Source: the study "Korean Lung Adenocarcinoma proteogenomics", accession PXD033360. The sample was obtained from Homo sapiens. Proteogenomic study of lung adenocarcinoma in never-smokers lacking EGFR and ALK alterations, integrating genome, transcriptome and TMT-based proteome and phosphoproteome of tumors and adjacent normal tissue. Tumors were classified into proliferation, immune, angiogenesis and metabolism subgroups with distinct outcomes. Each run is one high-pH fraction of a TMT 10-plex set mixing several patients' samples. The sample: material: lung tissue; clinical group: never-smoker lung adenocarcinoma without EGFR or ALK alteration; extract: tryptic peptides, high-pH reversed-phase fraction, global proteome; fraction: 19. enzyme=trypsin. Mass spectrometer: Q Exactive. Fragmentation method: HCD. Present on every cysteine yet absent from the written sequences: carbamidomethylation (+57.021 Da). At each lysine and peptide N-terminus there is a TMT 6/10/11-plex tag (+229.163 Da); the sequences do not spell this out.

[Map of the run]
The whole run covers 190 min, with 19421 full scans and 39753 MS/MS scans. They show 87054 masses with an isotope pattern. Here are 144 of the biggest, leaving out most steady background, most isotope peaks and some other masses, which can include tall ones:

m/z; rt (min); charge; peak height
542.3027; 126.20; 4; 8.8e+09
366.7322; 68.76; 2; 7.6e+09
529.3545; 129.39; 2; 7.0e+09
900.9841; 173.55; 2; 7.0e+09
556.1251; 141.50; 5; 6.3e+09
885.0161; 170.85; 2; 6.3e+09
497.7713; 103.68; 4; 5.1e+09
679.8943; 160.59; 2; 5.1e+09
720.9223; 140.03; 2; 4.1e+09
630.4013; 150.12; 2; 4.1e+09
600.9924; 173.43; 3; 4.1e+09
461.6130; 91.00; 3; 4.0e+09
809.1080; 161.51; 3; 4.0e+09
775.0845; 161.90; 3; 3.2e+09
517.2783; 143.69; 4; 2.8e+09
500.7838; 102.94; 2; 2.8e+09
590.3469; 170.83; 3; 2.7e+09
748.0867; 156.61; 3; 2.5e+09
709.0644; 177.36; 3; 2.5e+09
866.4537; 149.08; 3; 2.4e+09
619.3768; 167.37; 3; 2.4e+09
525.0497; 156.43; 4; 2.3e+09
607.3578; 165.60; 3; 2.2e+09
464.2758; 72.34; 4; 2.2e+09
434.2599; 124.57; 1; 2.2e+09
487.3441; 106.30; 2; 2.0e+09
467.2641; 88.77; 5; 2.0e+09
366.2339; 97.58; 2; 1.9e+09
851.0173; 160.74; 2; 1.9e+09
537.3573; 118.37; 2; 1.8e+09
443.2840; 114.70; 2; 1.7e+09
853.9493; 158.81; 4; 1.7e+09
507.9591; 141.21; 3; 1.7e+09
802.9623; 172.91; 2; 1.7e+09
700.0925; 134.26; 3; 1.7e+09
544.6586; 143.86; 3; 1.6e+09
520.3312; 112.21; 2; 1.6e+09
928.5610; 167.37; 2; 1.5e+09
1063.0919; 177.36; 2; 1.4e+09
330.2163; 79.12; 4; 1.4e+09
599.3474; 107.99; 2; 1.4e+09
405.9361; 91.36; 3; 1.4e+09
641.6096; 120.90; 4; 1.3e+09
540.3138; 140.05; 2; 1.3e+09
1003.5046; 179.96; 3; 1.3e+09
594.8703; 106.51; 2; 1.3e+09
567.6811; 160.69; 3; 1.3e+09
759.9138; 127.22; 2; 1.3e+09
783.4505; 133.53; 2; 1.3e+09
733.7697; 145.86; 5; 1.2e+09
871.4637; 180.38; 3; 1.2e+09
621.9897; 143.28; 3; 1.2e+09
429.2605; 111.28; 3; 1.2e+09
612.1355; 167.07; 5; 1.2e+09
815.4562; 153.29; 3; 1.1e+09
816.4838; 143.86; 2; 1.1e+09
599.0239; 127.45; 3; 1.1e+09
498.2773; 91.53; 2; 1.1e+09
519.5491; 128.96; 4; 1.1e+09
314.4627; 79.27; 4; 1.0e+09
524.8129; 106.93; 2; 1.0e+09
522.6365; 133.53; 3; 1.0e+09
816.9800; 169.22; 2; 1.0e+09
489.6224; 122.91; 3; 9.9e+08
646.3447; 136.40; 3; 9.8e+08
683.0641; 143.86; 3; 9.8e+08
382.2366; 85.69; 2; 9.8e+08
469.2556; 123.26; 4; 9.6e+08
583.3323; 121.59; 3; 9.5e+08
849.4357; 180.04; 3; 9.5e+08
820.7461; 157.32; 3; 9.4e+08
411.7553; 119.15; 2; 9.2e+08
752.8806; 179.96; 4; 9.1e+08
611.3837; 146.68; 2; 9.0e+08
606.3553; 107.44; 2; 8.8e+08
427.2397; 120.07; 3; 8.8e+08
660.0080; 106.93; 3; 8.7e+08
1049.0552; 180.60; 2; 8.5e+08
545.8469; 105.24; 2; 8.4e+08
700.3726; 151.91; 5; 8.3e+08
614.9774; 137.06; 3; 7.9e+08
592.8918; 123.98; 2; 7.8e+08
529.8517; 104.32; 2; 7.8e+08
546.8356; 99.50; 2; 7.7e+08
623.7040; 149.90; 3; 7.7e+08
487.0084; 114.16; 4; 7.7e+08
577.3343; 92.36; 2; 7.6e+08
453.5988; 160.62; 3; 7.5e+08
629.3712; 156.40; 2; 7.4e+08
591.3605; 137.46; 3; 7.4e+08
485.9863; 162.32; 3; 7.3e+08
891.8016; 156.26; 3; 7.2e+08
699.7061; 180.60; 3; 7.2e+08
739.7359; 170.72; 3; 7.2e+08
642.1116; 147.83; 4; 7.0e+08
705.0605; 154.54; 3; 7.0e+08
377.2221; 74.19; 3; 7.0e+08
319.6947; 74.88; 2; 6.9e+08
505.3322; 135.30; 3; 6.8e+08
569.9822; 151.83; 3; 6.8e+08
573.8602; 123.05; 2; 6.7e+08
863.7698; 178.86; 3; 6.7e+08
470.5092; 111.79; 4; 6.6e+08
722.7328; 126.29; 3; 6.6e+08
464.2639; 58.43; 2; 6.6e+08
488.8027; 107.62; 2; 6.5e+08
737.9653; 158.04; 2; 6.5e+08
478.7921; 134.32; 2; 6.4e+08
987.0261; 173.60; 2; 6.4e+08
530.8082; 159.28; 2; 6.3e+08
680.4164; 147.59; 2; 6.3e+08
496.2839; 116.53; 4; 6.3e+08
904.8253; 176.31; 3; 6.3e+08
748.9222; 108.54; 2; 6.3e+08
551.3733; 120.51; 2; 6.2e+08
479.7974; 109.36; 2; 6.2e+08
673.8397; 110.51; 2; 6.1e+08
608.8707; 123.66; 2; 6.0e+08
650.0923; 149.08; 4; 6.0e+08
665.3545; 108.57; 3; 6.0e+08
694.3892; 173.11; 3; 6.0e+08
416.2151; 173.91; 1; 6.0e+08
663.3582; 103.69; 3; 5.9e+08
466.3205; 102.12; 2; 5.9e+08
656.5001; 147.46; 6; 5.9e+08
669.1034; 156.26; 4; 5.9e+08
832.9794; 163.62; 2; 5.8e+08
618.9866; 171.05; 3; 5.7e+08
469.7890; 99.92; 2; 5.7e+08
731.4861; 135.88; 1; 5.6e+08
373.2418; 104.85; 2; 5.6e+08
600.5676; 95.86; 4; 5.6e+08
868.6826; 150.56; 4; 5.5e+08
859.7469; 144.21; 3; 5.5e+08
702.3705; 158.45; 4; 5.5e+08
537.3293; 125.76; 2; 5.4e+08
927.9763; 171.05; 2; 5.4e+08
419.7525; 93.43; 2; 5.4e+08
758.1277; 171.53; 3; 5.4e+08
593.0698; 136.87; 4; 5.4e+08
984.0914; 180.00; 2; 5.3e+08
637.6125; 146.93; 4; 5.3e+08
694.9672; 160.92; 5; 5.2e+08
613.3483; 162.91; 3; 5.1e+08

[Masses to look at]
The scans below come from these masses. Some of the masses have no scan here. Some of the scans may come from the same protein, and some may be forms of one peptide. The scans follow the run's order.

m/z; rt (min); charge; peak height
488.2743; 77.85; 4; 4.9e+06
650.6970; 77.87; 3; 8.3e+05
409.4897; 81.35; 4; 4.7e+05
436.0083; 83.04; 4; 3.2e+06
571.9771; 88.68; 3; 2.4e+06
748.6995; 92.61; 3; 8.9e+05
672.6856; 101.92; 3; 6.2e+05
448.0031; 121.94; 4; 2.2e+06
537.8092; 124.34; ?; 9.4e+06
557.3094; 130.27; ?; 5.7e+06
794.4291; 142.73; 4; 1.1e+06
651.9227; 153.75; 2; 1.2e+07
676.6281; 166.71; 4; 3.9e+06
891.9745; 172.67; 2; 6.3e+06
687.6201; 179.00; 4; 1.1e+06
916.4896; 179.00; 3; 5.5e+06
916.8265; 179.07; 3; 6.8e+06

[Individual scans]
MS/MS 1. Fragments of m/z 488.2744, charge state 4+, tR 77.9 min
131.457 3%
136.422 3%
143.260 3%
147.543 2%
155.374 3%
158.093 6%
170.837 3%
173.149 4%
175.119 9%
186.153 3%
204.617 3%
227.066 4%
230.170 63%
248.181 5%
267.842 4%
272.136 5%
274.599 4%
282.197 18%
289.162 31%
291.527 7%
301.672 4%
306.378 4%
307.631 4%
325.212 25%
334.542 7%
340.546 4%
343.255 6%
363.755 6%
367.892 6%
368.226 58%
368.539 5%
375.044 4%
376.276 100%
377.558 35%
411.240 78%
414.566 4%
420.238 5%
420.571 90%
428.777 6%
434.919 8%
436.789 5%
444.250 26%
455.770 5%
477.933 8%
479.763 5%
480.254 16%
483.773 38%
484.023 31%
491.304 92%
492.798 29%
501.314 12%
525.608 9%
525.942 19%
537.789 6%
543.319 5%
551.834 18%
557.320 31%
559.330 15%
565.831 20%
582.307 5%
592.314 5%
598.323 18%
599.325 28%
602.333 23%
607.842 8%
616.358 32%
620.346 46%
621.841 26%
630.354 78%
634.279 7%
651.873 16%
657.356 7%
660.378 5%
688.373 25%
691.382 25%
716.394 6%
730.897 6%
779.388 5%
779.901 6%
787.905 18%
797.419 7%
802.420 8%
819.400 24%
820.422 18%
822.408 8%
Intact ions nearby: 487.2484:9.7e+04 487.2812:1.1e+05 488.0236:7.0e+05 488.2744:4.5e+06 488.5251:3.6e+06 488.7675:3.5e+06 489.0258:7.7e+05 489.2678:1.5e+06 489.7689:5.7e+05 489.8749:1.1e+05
Proposed sequence: RKEEEEAEDK - near certain
Peak identities:
ion	m/z
y1	376.276
y2	491.304
y3	620.346
y4	691.382
y5	820.422
b3^2+	436.789
b3^3+	291.527
b4^2+	501.314
b4^3+	334.542
b5^2+	565.831
b5^3+	377.558
b6^2+	630.354
b6^3+	420.571
b7^3+	444.250
b9^2+	787.905
b9^3+	525.608
y3-H2O	602.333
y3-H2O^2+	301.672
y5-H2O	802.420
b2-NH3^2+	363.755
b4-NH3^2+	492.798
b5-NH3^2+	557.320
b6-NH3^2+	621.841
b7-NH3^2+	657.356
b9-NH3^2+	779.388
precursor-H2O^4+	483.773
intact tag	230.170
precursor-H2O^4+ M+1	484.023

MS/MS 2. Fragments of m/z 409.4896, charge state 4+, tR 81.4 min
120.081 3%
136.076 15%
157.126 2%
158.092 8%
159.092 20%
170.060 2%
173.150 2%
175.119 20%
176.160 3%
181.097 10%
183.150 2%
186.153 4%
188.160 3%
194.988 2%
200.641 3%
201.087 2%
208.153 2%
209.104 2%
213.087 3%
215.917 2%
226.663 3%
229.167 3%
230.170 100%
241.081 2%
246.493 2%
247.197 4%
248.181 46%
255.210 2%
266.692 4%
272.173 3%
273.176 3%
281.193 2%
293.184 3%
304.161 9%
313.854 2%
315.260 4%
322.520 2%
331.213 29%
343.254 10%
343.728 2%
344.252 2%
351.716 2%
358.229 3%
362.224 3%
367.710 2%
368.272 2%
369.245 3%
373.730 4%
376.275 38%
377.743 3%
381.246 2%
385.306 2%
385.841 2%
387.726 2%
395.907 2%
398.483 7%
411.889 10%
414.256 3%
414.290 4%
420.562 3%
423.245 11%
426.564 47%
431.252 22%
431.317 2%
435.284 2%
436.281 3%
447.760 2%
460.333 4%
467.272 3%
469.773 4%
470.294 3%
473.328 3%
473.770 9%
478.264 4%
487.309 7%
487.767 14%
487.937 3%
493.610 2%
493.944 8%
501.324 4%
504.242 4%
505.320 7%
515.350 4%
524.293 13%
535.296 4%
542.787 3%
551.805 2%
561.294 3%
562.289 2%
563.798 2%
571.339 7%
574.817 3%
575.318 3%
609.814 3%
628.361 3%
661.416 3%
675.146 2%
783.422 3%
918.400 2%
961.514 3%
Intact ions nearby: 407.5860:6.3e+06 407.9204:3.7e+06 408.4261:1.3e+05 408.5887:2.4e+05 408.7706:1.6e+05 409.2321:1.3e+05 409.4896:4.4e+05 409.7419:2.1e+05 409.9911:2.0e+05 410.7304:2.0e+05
Proposed sequence: RTTWAEERK - very likely
Peak identities:
ion	m/z
y1	376.275
y2^2+	266.692
y3	661.416
y3^2+	331.213
y5^2+	431.252
y6^2+	524.293
y7^2+	574.817
b4^2+	387.726
b5^2+	423.245
b6^2+	487.767
b8^3+	420.562
y2-NH3	515.350
b2-NH3	470.294
b3-NH3	571.339
imm W	159.092
intact tag	230.170
y7^2+ M+1	575.318

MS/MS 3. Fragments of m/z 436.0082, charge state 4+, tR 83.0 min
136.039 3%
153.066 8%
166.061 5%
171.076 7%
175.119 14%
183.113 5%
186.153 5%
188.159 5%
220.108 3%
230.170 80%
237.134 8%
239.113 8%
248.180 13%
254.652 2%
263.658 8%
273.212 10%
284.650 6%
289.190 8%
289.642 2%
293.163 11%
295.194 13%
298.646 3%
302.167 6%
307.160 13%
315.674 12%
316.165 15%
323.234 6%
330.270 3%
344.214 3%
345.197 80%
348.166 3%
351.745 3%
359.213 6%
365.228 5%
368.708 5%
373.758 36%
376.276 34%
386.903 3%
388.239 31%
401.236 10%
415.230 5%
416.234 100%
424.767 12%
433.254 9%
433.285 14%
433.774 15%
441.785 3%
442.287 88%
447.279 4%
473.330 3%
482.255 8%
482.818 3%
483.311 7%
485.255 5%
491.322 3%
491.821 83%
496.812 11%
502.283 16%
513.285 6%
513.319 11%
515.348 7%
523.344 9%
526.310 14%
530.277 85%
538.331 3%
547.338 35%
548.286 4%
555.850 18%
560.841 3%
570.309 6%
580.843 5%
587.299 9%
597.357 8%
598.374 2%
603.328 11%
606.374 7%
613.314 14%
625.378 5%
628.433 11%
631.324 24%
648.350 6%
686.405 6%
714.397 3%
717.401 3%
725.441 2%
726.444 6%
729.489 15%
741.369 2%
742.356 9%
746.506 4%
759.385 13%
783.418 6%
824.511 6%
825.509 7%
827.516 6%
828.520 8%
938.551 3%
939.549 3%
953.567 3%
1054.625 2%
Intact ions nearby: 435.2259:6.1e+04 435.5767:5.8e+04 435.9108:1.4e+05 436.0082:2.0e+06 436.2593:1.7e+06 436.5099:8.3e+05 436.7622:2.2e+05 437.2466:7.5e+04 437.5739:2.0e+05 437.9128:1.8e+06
Proposed sequence: DANTQVHTLRK - near certain
Peak identities:
ion	m/z
y1	376.276
y3^2+	323.234
y4	746.506
y4^2+	373.758
y5^2+	442.287
y5^3+	295.194
y6^2+	491.821
y7^2+	555.850
y8^2+	606.374
b1	345.197
b2	416.234
b3	530.277
b4	631.324
b5	759.385
y2-NH3	515.348
y3-NH3	628.433
y5-H2O^2+	433.285
y5-NH3^2+	433.774
y6-H2O^2+	482.818
y6-NH3^2+	483.311
y7-NH3^2+	547.338
b4-H2O	613.314
b5-H2O	741.369
b5-NH3	742.356
a2	388.239
a3	502.283
a4	603.328
int. VH	237.134
int. HT	239.113
intact tag	230.170

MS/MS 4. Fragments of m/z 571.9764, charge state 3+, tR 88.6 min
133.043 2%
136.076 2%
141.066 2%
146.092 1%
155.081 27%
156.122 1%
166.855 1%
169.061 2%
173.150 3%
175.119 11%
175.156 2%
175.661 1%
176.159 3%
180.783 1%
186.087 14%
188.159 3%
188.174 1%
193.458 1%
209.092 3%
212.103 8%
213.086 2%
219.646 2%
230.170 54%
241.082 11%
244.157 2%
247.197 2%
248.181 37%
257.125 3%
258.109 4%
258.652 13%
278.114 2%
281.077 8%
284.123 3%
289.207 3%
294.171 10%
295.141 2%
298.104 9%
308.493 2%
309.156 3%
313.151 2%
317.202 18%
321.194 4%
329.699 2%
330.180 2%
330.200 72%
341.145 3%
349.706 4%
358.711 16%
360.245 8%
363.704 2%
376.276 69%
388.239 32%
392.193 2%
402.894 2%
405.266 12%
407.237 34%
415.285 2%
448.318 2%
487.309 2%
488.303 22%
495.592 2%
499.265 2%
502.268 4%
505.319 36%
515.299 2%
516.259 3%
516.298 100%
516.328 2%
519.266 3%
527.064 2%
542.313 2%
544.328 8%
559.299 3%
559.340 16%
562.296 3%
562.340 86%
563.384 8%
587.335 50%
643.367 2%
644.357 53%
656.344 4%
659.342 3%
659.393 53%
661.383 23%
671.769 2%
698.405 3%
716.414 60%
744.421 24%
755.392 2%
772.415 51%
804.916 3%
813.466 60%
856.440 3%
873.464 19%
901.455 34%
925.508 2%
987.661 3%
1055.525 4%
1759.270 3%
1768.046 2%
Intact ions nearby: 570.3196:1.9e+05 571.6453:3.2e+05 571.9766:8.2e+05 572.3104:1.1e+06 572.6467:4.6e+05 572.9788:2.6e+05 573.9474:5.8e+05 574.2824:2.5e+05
Proposed sequence: SAQAGQEPGPGEK - near certain
Peak identities:
ion	m/z
y1	376.276
y2	505.319
y3	562.340
y4	659.393
y4^2+	330.200
y5	716.414
y5^2+	358.711
y6	813.466
y6^2+	407.237
b1	317.202
b2	388.239
b3	516.298
b4	587.335
b5	644.357
b6	772.415
b7	901.455
b9	1055.525
y2-H2O	487.309
y2-H2O^2+	244.157
y3-H2O	544.328
y4-H2O^2+	321.194
y5-H2O	698.405
y5-H2O^2+	349.706
b6-NH3	755.392
a1	289.207
a2	360.245
a3	488.303
a4	559.340
a6	744.421
a7	873.464
int. PG	155.081
int. GQ	186.087
int. GPG	212.103
int. QAG	257.125
int. QE	258.109
int. EPG	284.123
int. PGPG	309.156
int. GPGE	341.145
intact tag	230.170

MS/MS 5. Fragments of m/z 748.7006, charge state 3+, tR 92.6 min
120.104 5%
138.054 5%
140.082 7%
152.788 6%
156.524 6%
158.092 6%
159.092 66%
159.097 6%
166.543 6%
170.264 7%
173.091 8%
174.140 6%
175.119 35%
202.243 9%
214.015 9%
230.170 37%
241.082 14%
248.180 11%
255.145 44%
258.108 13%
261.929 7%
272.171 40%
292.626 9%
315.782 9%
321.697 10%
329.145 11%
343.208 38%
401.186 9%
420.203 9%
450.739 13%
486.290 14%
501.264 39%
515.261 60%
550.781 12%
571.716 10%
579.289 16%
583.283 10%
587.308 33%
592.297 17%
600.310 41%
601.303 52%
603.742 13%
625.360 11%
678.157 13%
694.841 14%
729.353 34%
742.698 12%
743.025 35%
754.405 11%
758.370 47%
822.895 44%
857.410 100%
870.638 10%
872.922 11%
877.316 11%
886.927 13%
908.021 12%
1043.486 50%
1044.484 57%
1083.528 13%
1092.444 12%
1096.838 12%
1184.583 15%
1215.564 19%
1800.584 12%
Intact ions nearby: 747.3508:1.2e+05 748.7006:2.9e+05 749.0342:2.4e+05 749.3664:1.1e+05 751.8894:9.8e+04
Proposed sequence: QQREEEATWQEQEAPR - near certain
Peak identities:
ion	m/z
y1	175.119
y2	272.171
y3	343.208
y5	600.310
y6	729.353
y7	857.410
y8	1043.486
y10	1215.564
b2	486.290
b3^2+	321.697
b5^2+	450.739
b6^2+	515.261
b7^2+	550.781
b8^2+	601.303
b10^2+	758.370
b11^2+	822.895
b12^2+	886.927
y1-NH3	158.092
y2-NH3	255.145
y5-NH3	583.283
y7-H2O^2+	420.203
b3-NH3	625.360
b4-NH3	754.405
b7-NH3	1083.528
b8-NH3	1184.583
b8-H2O^2+	592.297
precursor-H2O^3+	742.698
precursor-NH3^3+	743.025
int. AT	173.091
int. QE	258.108
int. QEA	329.145
imm W	159.092
intact tag	230.170
y8 M+1	1044.484

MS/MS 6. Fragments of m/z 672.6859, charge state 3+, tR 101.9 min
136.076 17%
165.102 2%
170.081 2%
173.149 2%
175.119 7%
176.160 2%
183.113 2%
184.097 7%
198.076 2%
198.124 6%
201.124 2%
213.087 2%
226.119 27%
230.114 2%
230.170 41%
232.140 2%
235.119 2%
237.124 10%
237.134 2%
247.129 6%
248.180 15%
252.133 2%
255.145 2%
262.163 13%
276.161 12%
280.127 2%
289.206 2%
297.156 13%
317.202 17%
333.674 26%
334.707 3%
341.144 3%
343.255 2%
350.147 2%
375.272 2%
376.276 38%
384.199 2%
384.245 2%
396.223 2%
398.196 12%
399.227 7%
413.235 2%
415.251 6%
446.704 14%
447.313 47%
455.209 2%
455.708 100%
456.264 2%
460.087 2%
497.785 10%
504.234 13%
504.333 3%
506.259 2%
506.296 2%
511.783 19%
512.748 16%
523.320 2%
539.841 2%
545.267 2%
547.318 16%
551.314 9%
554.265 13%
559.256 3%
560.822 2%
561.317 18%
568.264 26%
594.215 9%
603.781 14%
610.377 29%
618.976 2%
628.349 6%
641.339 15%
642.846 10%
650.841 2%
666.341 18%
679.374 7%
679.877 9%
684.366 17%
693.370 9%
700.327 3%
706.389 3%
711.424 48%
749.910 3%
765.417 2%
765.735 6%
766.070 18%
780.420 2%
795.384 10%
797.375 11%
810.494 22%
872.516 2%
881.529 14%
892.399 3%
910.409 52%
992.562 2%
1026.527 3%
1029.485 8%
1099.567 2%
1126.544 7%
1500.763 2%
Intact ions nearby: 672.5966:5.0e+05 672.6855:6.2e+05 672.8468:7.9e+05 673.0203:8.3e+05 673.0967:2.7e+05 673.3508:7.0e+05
Proposed sequence: SPHDEDPQAVTYAK - near certain
Peak identities:
ion	m/z
y1	376.276
y2	447.313
y3	610.377
y4	711.424
y5	810.494
y6	881.529
b1	317.202
b3	551.314
b3^2+	276.161
b4	666.341
b4^2+	333.674
b5	795.384
b5^2+	398.196
b6	910.409
b6^2+	455.708
b7^2+	504.234
b8^2+	568.264
b9^2+	603.781
y7-NH3	992.562
b6-H2O	892.399
b6-H2O^2+	446.704
b8-H2O^2+	559.256
a1	289.206
a3	523.320
int. VT-H2O	183.113
int. PQ-CO	198.124
int. VT	201.124
int. DP	213.087
int. PQ	226.119
int. PH	235.119
int. PQA	297.156
int. DPQ	341.144
int. PHD	350.147
int. PQAV	396.223
int. PHDED	594.215
imm Y	136.076
intact tag	230.170

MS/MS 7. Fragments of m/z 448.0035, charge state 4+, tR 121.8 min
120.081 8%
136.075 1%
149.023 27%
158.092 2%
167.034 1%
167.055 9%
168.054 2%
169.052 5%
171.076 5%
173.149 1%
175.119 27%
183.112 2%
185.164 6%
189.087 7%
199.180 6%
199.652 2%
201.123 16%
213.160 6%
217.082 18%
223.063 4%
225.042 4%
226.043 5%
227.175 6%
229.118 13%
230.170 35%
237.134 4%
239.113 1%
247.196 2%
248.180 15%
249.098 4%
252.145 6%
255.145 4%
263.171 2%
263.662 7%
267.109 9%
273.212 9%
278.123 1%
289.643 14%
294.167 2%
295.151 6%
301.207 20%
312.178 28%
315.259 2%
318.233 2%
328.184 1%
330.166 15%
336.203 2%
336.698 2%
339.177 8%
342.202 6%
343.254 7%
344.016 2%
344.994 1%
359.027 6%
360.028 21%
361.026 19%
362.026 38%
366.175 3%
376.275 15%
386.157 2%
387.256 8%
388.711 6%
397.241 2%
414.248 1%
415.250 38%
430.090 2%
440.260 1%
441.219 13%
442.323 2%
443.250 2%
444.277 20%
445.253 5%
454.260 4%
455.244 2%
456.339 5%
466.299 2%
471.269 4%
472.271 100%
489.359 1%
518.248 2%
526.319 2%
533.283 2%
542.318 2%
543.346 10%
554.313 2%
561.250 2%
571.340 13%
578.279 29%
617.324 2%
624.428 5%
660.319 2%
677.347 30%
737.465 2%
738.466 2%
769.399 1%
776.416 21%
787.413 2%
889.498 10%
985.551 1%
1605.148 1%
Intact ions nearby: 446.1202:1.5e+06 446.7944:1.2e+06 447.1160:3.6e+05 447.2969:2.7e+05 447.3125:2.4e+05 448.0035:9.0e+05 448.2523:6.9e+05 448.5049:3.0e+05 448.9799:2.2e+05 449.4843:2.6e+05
Proposed sequence: ANGVTDLLVVHEHR - near certain
Peak identities:
ion	m/z
y1	175.119
y2	312.178
y3	441.219
y4	578.279
y4^2+	289.643
y5	677.347
y5^2+	339.177
y6	776.416
y6^2+	388.711
y7	889.498
y7^2+	445.253
b1	301.207
b2	415.250
b3	472.271
b4	571.340
b6	787.413
y1-NH3	158.092
y2-H2O	294.167
y2-NH3	295.151
y4-NH3	561.250
y5-NH3	660.319
y8-NH3	985.551
b2-H2O	397.241
b3-H2O	454.260
b3-NH3	455.244
b4-NH3	554.313
b6-H2O	769.399
a1	273.212
a2	387.256
a3	444.277
a4	543.346
int. VT-H2O	183.112
int. LV-CO	185.164
int. TD-CO	189.087
int. LL-CO	199.180
int. VT	201.123
int. LV	213.160
int. TD	217.082
int. LL	227.175
int. DL	229.118
int. VH	237.134
int. HE-CO	239.113
int. HE-H2O	249.098
int. HE	267.109
int. TDL	330.166
int. VVH	336.203
int. DLL	342.202
int. VHE	366.175
int. TDLL	443.250
intact tag	230.170

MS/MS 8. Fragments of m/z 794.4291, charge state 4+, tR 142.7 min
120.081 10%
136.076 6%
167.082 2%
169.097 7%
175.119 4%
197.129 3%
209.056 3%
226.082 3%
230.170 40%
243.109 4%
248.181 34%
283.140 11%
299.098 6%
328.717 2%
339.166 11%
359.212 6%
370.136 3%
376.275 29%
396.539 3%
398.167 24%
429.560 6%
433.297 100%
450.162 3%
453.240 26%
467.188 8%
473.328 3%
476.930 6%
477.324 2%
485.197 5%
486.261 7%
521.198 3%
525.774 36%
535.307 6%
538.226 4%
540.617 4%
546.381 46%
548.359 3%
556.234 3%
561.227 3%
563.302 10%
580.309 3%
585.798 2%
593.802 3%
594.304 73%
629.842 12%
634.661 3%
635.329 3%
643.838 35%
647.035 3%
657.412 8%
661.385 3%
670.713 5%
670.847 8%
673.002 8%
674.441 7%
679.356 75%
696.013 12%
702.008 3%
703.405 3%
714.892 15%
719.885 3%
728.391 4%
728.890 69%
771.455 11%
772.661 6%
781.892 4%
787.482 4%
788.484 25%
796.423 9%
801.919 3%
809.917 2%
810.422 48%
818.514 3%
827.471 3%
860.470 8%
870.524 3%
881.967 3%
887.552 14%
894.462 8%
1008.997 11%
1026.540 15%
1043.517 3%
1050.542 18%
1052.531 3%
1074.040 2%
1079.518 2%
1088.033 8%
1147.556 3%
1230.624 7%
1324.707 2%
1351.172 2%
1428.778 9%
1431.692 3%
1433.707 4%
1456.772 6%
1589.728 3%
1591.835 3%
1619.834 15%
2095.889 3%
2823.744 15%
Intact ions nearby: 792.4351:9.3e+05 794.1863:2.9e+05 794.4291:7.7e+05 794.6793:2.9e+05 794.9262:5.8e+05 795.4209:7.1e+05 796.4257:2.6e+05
Proposed sequence: IRYESGDHVAVYPANDSALVNQLGK - near certain
Peak identities:
ion	m/z
y1	376.275
y2	433.297
y3	546.381
y4	674.441
y5	788.484
y6	887.552
b7	1050.542
b7^2+	525.774
b8^2+	594.304
b8^3+	396.539
b9^2+	643.838
b9^3+	429.560
b10^2+	679.356
b10^3+	453.240
b11	1456.772
b11^2+	728.890
b11^3+	486.261
b12	1619.834
b12^2+	810.422
b12^3+	540.617
b14^2+	894.462
b15^3+	634.661
b16^2+	1008.997
b16^3+	673.002
b17^3+	702.008
b18^2+	1088.033
y4-NH3	657.412
y5-NH3	771.455
y6-NH3	870.524
b9-NH3^2+	635.329
b10-NH3^2+	670.847
b11-H2O^2+	719.885
b17-H2O^2+	1043.517
b18-NH3^2+	1079.518
a11	1428.778
a12	1591.835
int. PA	169.097
int. NQ	243.109
int. PAN	283.140
int. PAND	398.167
int. PANDS	485.197
int. PANDSA	556.234
imm Y	136.076
intact tag	230.170

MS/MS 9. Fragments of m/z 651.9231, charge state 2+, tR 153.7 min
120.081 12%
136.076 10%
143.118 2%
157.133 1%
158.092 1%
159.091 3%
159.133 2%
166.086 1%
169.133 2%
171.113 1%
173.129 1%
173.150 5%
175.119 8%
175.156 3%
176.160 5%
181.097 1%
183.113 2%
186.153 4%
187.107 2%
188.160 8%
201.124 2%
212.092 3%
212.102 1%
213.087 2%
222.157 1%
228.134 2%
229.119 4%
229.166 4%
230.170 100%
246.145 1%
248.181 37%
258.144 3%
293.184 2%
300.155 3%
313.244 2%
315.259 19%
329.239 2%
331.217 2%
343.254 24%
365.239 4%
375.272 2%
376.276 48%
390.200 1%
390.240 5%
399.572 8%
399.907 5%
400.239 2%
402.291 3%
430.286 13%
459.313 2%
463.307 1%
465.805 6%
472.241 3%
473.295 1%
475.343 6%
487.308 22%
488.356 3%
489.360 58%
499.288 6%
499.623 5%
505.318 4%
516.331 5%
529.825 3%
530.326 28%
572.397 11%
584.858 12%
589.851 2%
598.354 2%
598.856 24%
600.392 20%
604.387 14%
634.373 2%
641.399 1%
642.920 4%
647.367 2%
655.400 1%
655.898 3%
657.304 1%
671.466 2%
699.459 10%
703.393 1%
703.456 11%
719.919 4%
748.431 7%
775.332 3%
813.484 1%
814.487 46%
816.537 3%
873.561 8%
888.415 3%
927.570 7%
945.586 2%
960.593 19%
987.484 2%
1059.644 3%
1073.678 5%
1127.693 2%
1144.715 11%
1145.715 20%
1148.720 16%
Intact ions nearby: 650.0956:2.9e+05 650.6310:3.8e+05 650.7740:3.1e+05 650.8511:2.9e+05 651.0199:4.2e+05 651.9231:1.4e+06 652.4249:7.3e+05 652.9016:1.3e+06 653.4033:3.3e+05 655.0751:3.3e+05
Proposed sequence: LSGIVDIK - near certain
Peak identities:
ion	m/z
y1	376.276
y2	489.360
y3	604.387
y4	703.456
y5	816.537
y6	873.561
y7	960.593
b1	343.254
b2	430.286
b3	487.308
b4	600.392
b5	699.459
b6	814.487
b7	927.570
a1	315.259
a2	402.291
a3	459.313
a4	572.397
a5	671.466
precursor-H2O^2+	642.920
int. GI-CO	143.118
int. GI	171.113
int. DI-CO	201.124
int. DI	229.119
int. SGI	258.144
intact tag	230.170

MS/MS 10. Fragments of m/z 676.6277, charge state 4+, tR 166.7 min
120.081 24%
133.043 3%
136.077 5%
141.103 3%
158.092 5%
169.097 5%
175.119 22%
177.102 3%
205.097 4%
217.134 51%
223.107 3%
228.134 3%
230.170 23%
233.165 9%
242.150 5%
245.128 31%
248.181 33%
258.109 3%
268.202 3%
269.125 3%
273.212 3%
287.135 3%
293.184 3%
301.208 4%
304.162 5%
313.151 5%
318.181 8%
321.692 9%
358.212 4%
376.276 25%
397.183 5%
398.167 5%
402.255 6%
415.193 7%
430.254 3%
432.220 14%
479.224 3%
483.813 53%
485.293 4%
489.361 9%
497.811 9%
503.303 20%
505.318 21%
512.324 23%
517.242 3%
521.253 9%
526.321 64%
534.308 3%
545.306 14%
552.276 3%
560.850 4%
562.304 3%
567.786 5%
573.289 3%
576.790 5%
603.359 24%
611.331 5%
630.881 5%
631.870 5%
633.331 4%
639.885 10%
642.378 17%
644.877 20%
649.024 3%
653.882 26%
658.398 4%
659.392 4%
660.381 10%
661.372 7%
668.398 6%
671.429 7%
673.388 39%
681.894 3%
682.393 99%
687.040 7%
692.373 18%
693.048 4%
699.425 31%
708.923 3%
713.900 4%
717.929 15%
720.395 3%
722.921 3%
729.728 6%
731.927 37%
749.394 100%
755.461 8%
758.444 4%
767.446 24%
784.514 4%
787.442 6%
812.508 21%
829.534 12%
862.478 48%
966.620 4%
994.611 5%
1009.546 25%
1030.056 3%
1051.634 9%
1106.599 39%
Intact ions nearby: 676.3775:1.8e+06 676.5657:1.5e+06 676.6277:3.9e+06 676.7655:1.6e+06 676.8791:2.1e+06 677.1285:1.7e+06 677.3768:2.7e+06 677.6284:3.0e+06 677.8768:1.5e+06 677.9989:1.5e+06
Proposed sequence: ATTPVIM[Oxidation]VGPGTGVAPFIGFIQER - very likely
Peak identities:
ion	m/z
y1	175.119
y2	304.162
y3	432.220
y4	545.306
y5	692.373
y6	749.394
y7	862.478
y8	1009.546
y9	1106.599
b1	301.208
b2	402.255
b3	503.303
b5	699.425
b6	812.508
y1-NH3	158.092
y2-NH3	287.135
y3-NH3	415.193
b3-H2O	485.293
b8-CH4SO	994.611
b9-CH4SO	1051.634
a1	273.212
a5	671.429
a6	784.514
int. GVA	228.134
int. GPGT	313.151
int. FIG	318.181
int. PFI	358.212
int. PFIGF	562.304
imm F	120.081
intact tag	230.170

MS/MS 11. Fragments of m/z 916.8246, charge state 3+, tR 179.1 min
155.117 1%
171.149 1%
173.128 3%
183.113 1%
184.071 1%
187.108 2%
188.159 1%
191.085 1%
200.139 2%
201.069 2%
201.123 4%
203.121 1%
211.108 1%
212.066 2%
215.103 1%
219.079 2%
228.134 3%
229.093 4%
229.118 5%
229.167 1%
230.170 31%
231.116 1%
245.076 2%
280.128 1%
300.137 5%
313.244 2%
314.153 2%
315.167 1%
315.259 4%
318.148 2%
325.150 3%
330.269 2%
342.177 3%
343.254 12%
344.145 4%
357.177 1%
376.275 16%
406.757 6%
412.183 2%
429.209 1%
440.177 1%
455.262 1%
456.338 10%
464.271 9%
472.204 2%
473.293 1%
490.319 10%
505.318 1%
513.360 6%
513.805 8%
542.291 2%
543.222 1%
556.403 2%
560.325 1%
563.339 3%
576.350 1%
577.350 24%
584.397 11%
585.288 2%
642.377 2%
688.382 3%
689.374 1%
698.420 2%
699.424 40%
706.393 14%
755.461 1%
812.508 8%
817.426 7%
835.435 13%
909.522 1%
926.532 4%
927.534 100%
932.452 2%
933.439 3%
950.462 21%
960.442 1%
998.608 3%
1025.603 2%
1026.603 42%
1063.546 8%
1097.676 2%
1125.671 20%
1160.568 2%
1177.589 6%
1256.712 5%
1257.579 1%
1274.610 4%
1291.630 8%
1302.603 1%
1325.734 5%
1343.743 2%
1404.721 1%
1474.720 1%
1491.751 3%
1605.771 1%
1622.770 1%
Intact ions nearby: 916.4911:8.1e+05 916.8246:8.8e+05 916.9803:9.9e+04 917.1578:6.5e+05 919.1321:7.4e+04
Proposed sequence: ILGADLDVVMSLNNLDEESNK at M+1 - near certain
Peak identities:
ion	m/z
y1	376.275
y2	490.319
y3	577.350
y4	706.393
y5	835.435
y6	950.462
y7	1063.546
y8	1177.589
y9	1291.630
y10	1404.721
y11	1491.751
b1	343.254
b2	456.338
b3	513.360
b4	584.397
b5	699.424
b6	812.508
b7	927.534
b8	1026.603
b9	1125.671
b10	1256.712
b11	1343.743
y2-NH3	473.293
y3-NH3	560.325
y4-H2O	688.382
y5-H2O	817.426
y6-H2O	932.452
y6-NH3	933.439
y8-NH3	1160.568
y9-NH3	1274.610
y11-NH3	1474.720
y12-NH3	1605.771
b7-H2O	909.522
b11-H2O	1325.734
a1	315.259
a4	556.403
a8	998.608
a9	1097.676
int. SL-CO	173.128
int. SL-H2O	183.113
int. DV-CO	187.108
int. MS-CO	191.085
int. LN-CO	200.139
int. MS-H2O	201.069
int. SL	201.123
int. VM-CO	203.121
int. DV	215.103
int. MS	219.079
int. LN	228.134
int. NN	229.093
int. DL	229.118
int. VM	231.116
int. DE	245.076
int. VMS-H2O	300.137
int. SLN	315.167
int. VMS	318.148
int. LNN	342.177
int. DLD	344.145
int. LGAD	357.177
int. SLNN	429.209
int. LNNL	455.262
int. NLDE	472.204
intact tag	230.170

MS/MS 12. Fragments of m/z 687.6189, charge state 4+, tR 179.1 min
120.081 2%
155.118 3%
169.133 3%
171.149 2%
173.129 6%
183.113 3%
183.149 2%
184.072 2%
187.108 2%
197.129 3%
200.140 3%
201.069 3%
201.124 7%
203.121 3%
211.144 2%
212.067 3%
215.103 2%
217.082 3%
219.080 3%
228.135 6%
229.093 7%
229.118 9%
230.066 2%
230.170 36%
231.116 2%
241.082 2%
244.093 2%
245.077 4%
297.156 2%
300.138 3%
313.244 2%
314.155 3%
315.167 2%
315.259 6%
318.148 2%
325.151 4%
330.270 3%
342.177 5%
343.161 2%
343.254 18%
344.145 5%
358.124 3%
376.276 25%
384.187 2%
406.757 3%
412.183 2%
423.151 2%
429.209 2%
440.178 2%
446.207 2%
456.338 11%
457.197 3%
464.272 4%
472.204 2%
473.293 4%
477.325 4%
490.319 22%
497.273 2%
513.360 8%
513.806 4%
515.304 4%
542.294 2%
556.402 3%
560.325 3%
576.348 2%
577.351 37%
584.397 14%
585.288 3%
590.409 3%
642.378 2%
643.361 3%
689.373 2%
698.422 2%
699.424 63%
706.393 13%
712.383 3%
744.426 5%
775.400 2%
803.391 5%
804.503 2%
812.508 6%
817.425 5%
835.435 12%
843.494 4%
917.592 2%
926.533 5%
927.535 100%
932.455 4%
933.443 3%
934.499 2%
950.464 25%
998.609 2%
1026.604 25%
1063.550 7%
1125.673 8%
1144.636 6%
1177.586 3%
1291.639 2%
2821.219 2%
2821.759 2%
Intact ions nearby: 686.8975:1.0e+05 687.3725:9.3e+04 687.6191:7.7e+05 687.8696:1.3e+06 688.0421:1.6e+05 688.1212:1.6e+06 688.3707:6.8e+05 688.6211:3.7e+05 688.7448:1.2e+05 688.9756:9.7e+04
Proposed sequence: ILGADLDVVMSLNNLDEESNK - near certain
Peak identities:
ion	m/z
y1	376.276
y2	490.319
y3	577.351
y4	706.393
y5	835.435
y6	950.464
y7	1063.550
y8	1177.586
y9	1291.639
b1	343.254
b2	456.338
b3	513.360
b4	584.397
b5	699.424
b6	812.508
b7	927.535
b8	1026.604
b9	1125.673
y2-NH3	473.293
y3-NH3	560.325
y4-NH3	689.373
y5-H2O	817.425
y6-H2O	932.455
y6-NH3	933.443
y12-NH3^2+	803.391
a1	315.259
a4	556.402
a8	998.609
int. SL-CO	173.129
int. SL-H2O	183.113
int. DV-CO	187.108
int. LN-CO	200.140
int. MS-H2O	201.069
int. SL	201.124
int. VM-CO	203.121
int. DV	215.103
int. ES	217.082
int. MS	219.080
int. LN	228.135
int. NN	229.093
int. DL	229.118
int. VM	231.116
int. GAD	244.093
int. DE	245.077
int. SLN-H2O	297.156
int. VMS-H2O	300.138
int. SLN	315.167
int. VMS	318.148
int. LNN	342.177
int. NLD	343.161
int. DLD	344.145
int. SLNN	429.209
int. MSLN	446.207
int. NLDE	472.204
intact tag	230.170

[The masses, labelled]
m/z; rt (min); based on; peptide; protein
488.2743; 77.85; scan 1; RKEEEEAEDK; CALR
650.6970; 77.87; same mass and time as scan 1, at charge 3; RKEEEEAEDK; CALR
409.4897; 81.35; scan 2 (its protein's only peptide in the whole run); RTTWAEERK; LSM14B (rests on one peptide)
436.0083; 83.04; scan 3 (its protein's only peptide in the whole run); DANTQVHTLRK; FMNL2 (rests on one peptide)
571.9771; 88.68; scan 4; SAQAGQEPGPGEK; RAB25
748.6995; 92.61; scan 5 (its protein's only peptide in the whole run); QQREEEATWQEQEAPR; MICAL2 (rests on one peptide)
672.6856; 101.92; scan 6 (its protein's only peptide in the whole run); SPHDEDPQAVTYAK; LILRB4 (rests on one peptide)
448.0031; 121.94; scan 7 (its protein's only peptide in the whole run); ANGVTDLLVVHEHR; IMP4 (rests on one peptide)
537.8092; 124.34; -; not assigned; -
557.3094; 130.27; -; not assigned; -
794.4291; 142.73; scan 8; IRYESGDHVAVYPANDSALVNQLGK; POR
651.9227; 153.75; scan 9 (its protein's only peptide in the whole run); LSGIVDIK; TDRD3 (rests on one peptide)
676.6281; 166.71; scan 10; ATTPVIM[Oxidation]VGPGTGVAPFIGFIQER; POR
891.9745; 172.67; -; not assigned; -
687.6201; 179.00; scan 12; ILGADLDVVMSLNNLDEESNK; POR
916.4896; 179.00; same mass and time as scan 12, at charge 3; ILGADLDVVMSLNNLDEESNK; POR
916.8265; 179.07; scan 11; ILGADLDVVMSLNNLDEESNK at M+1; POR

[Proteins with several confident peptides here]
- Scans 8, 10, 11 and 12: 3 peptides of NADPH--cytochrome P450 reductase (POR, P16435). These scans cover residues 312-357 and 524-547 of its 677 residues.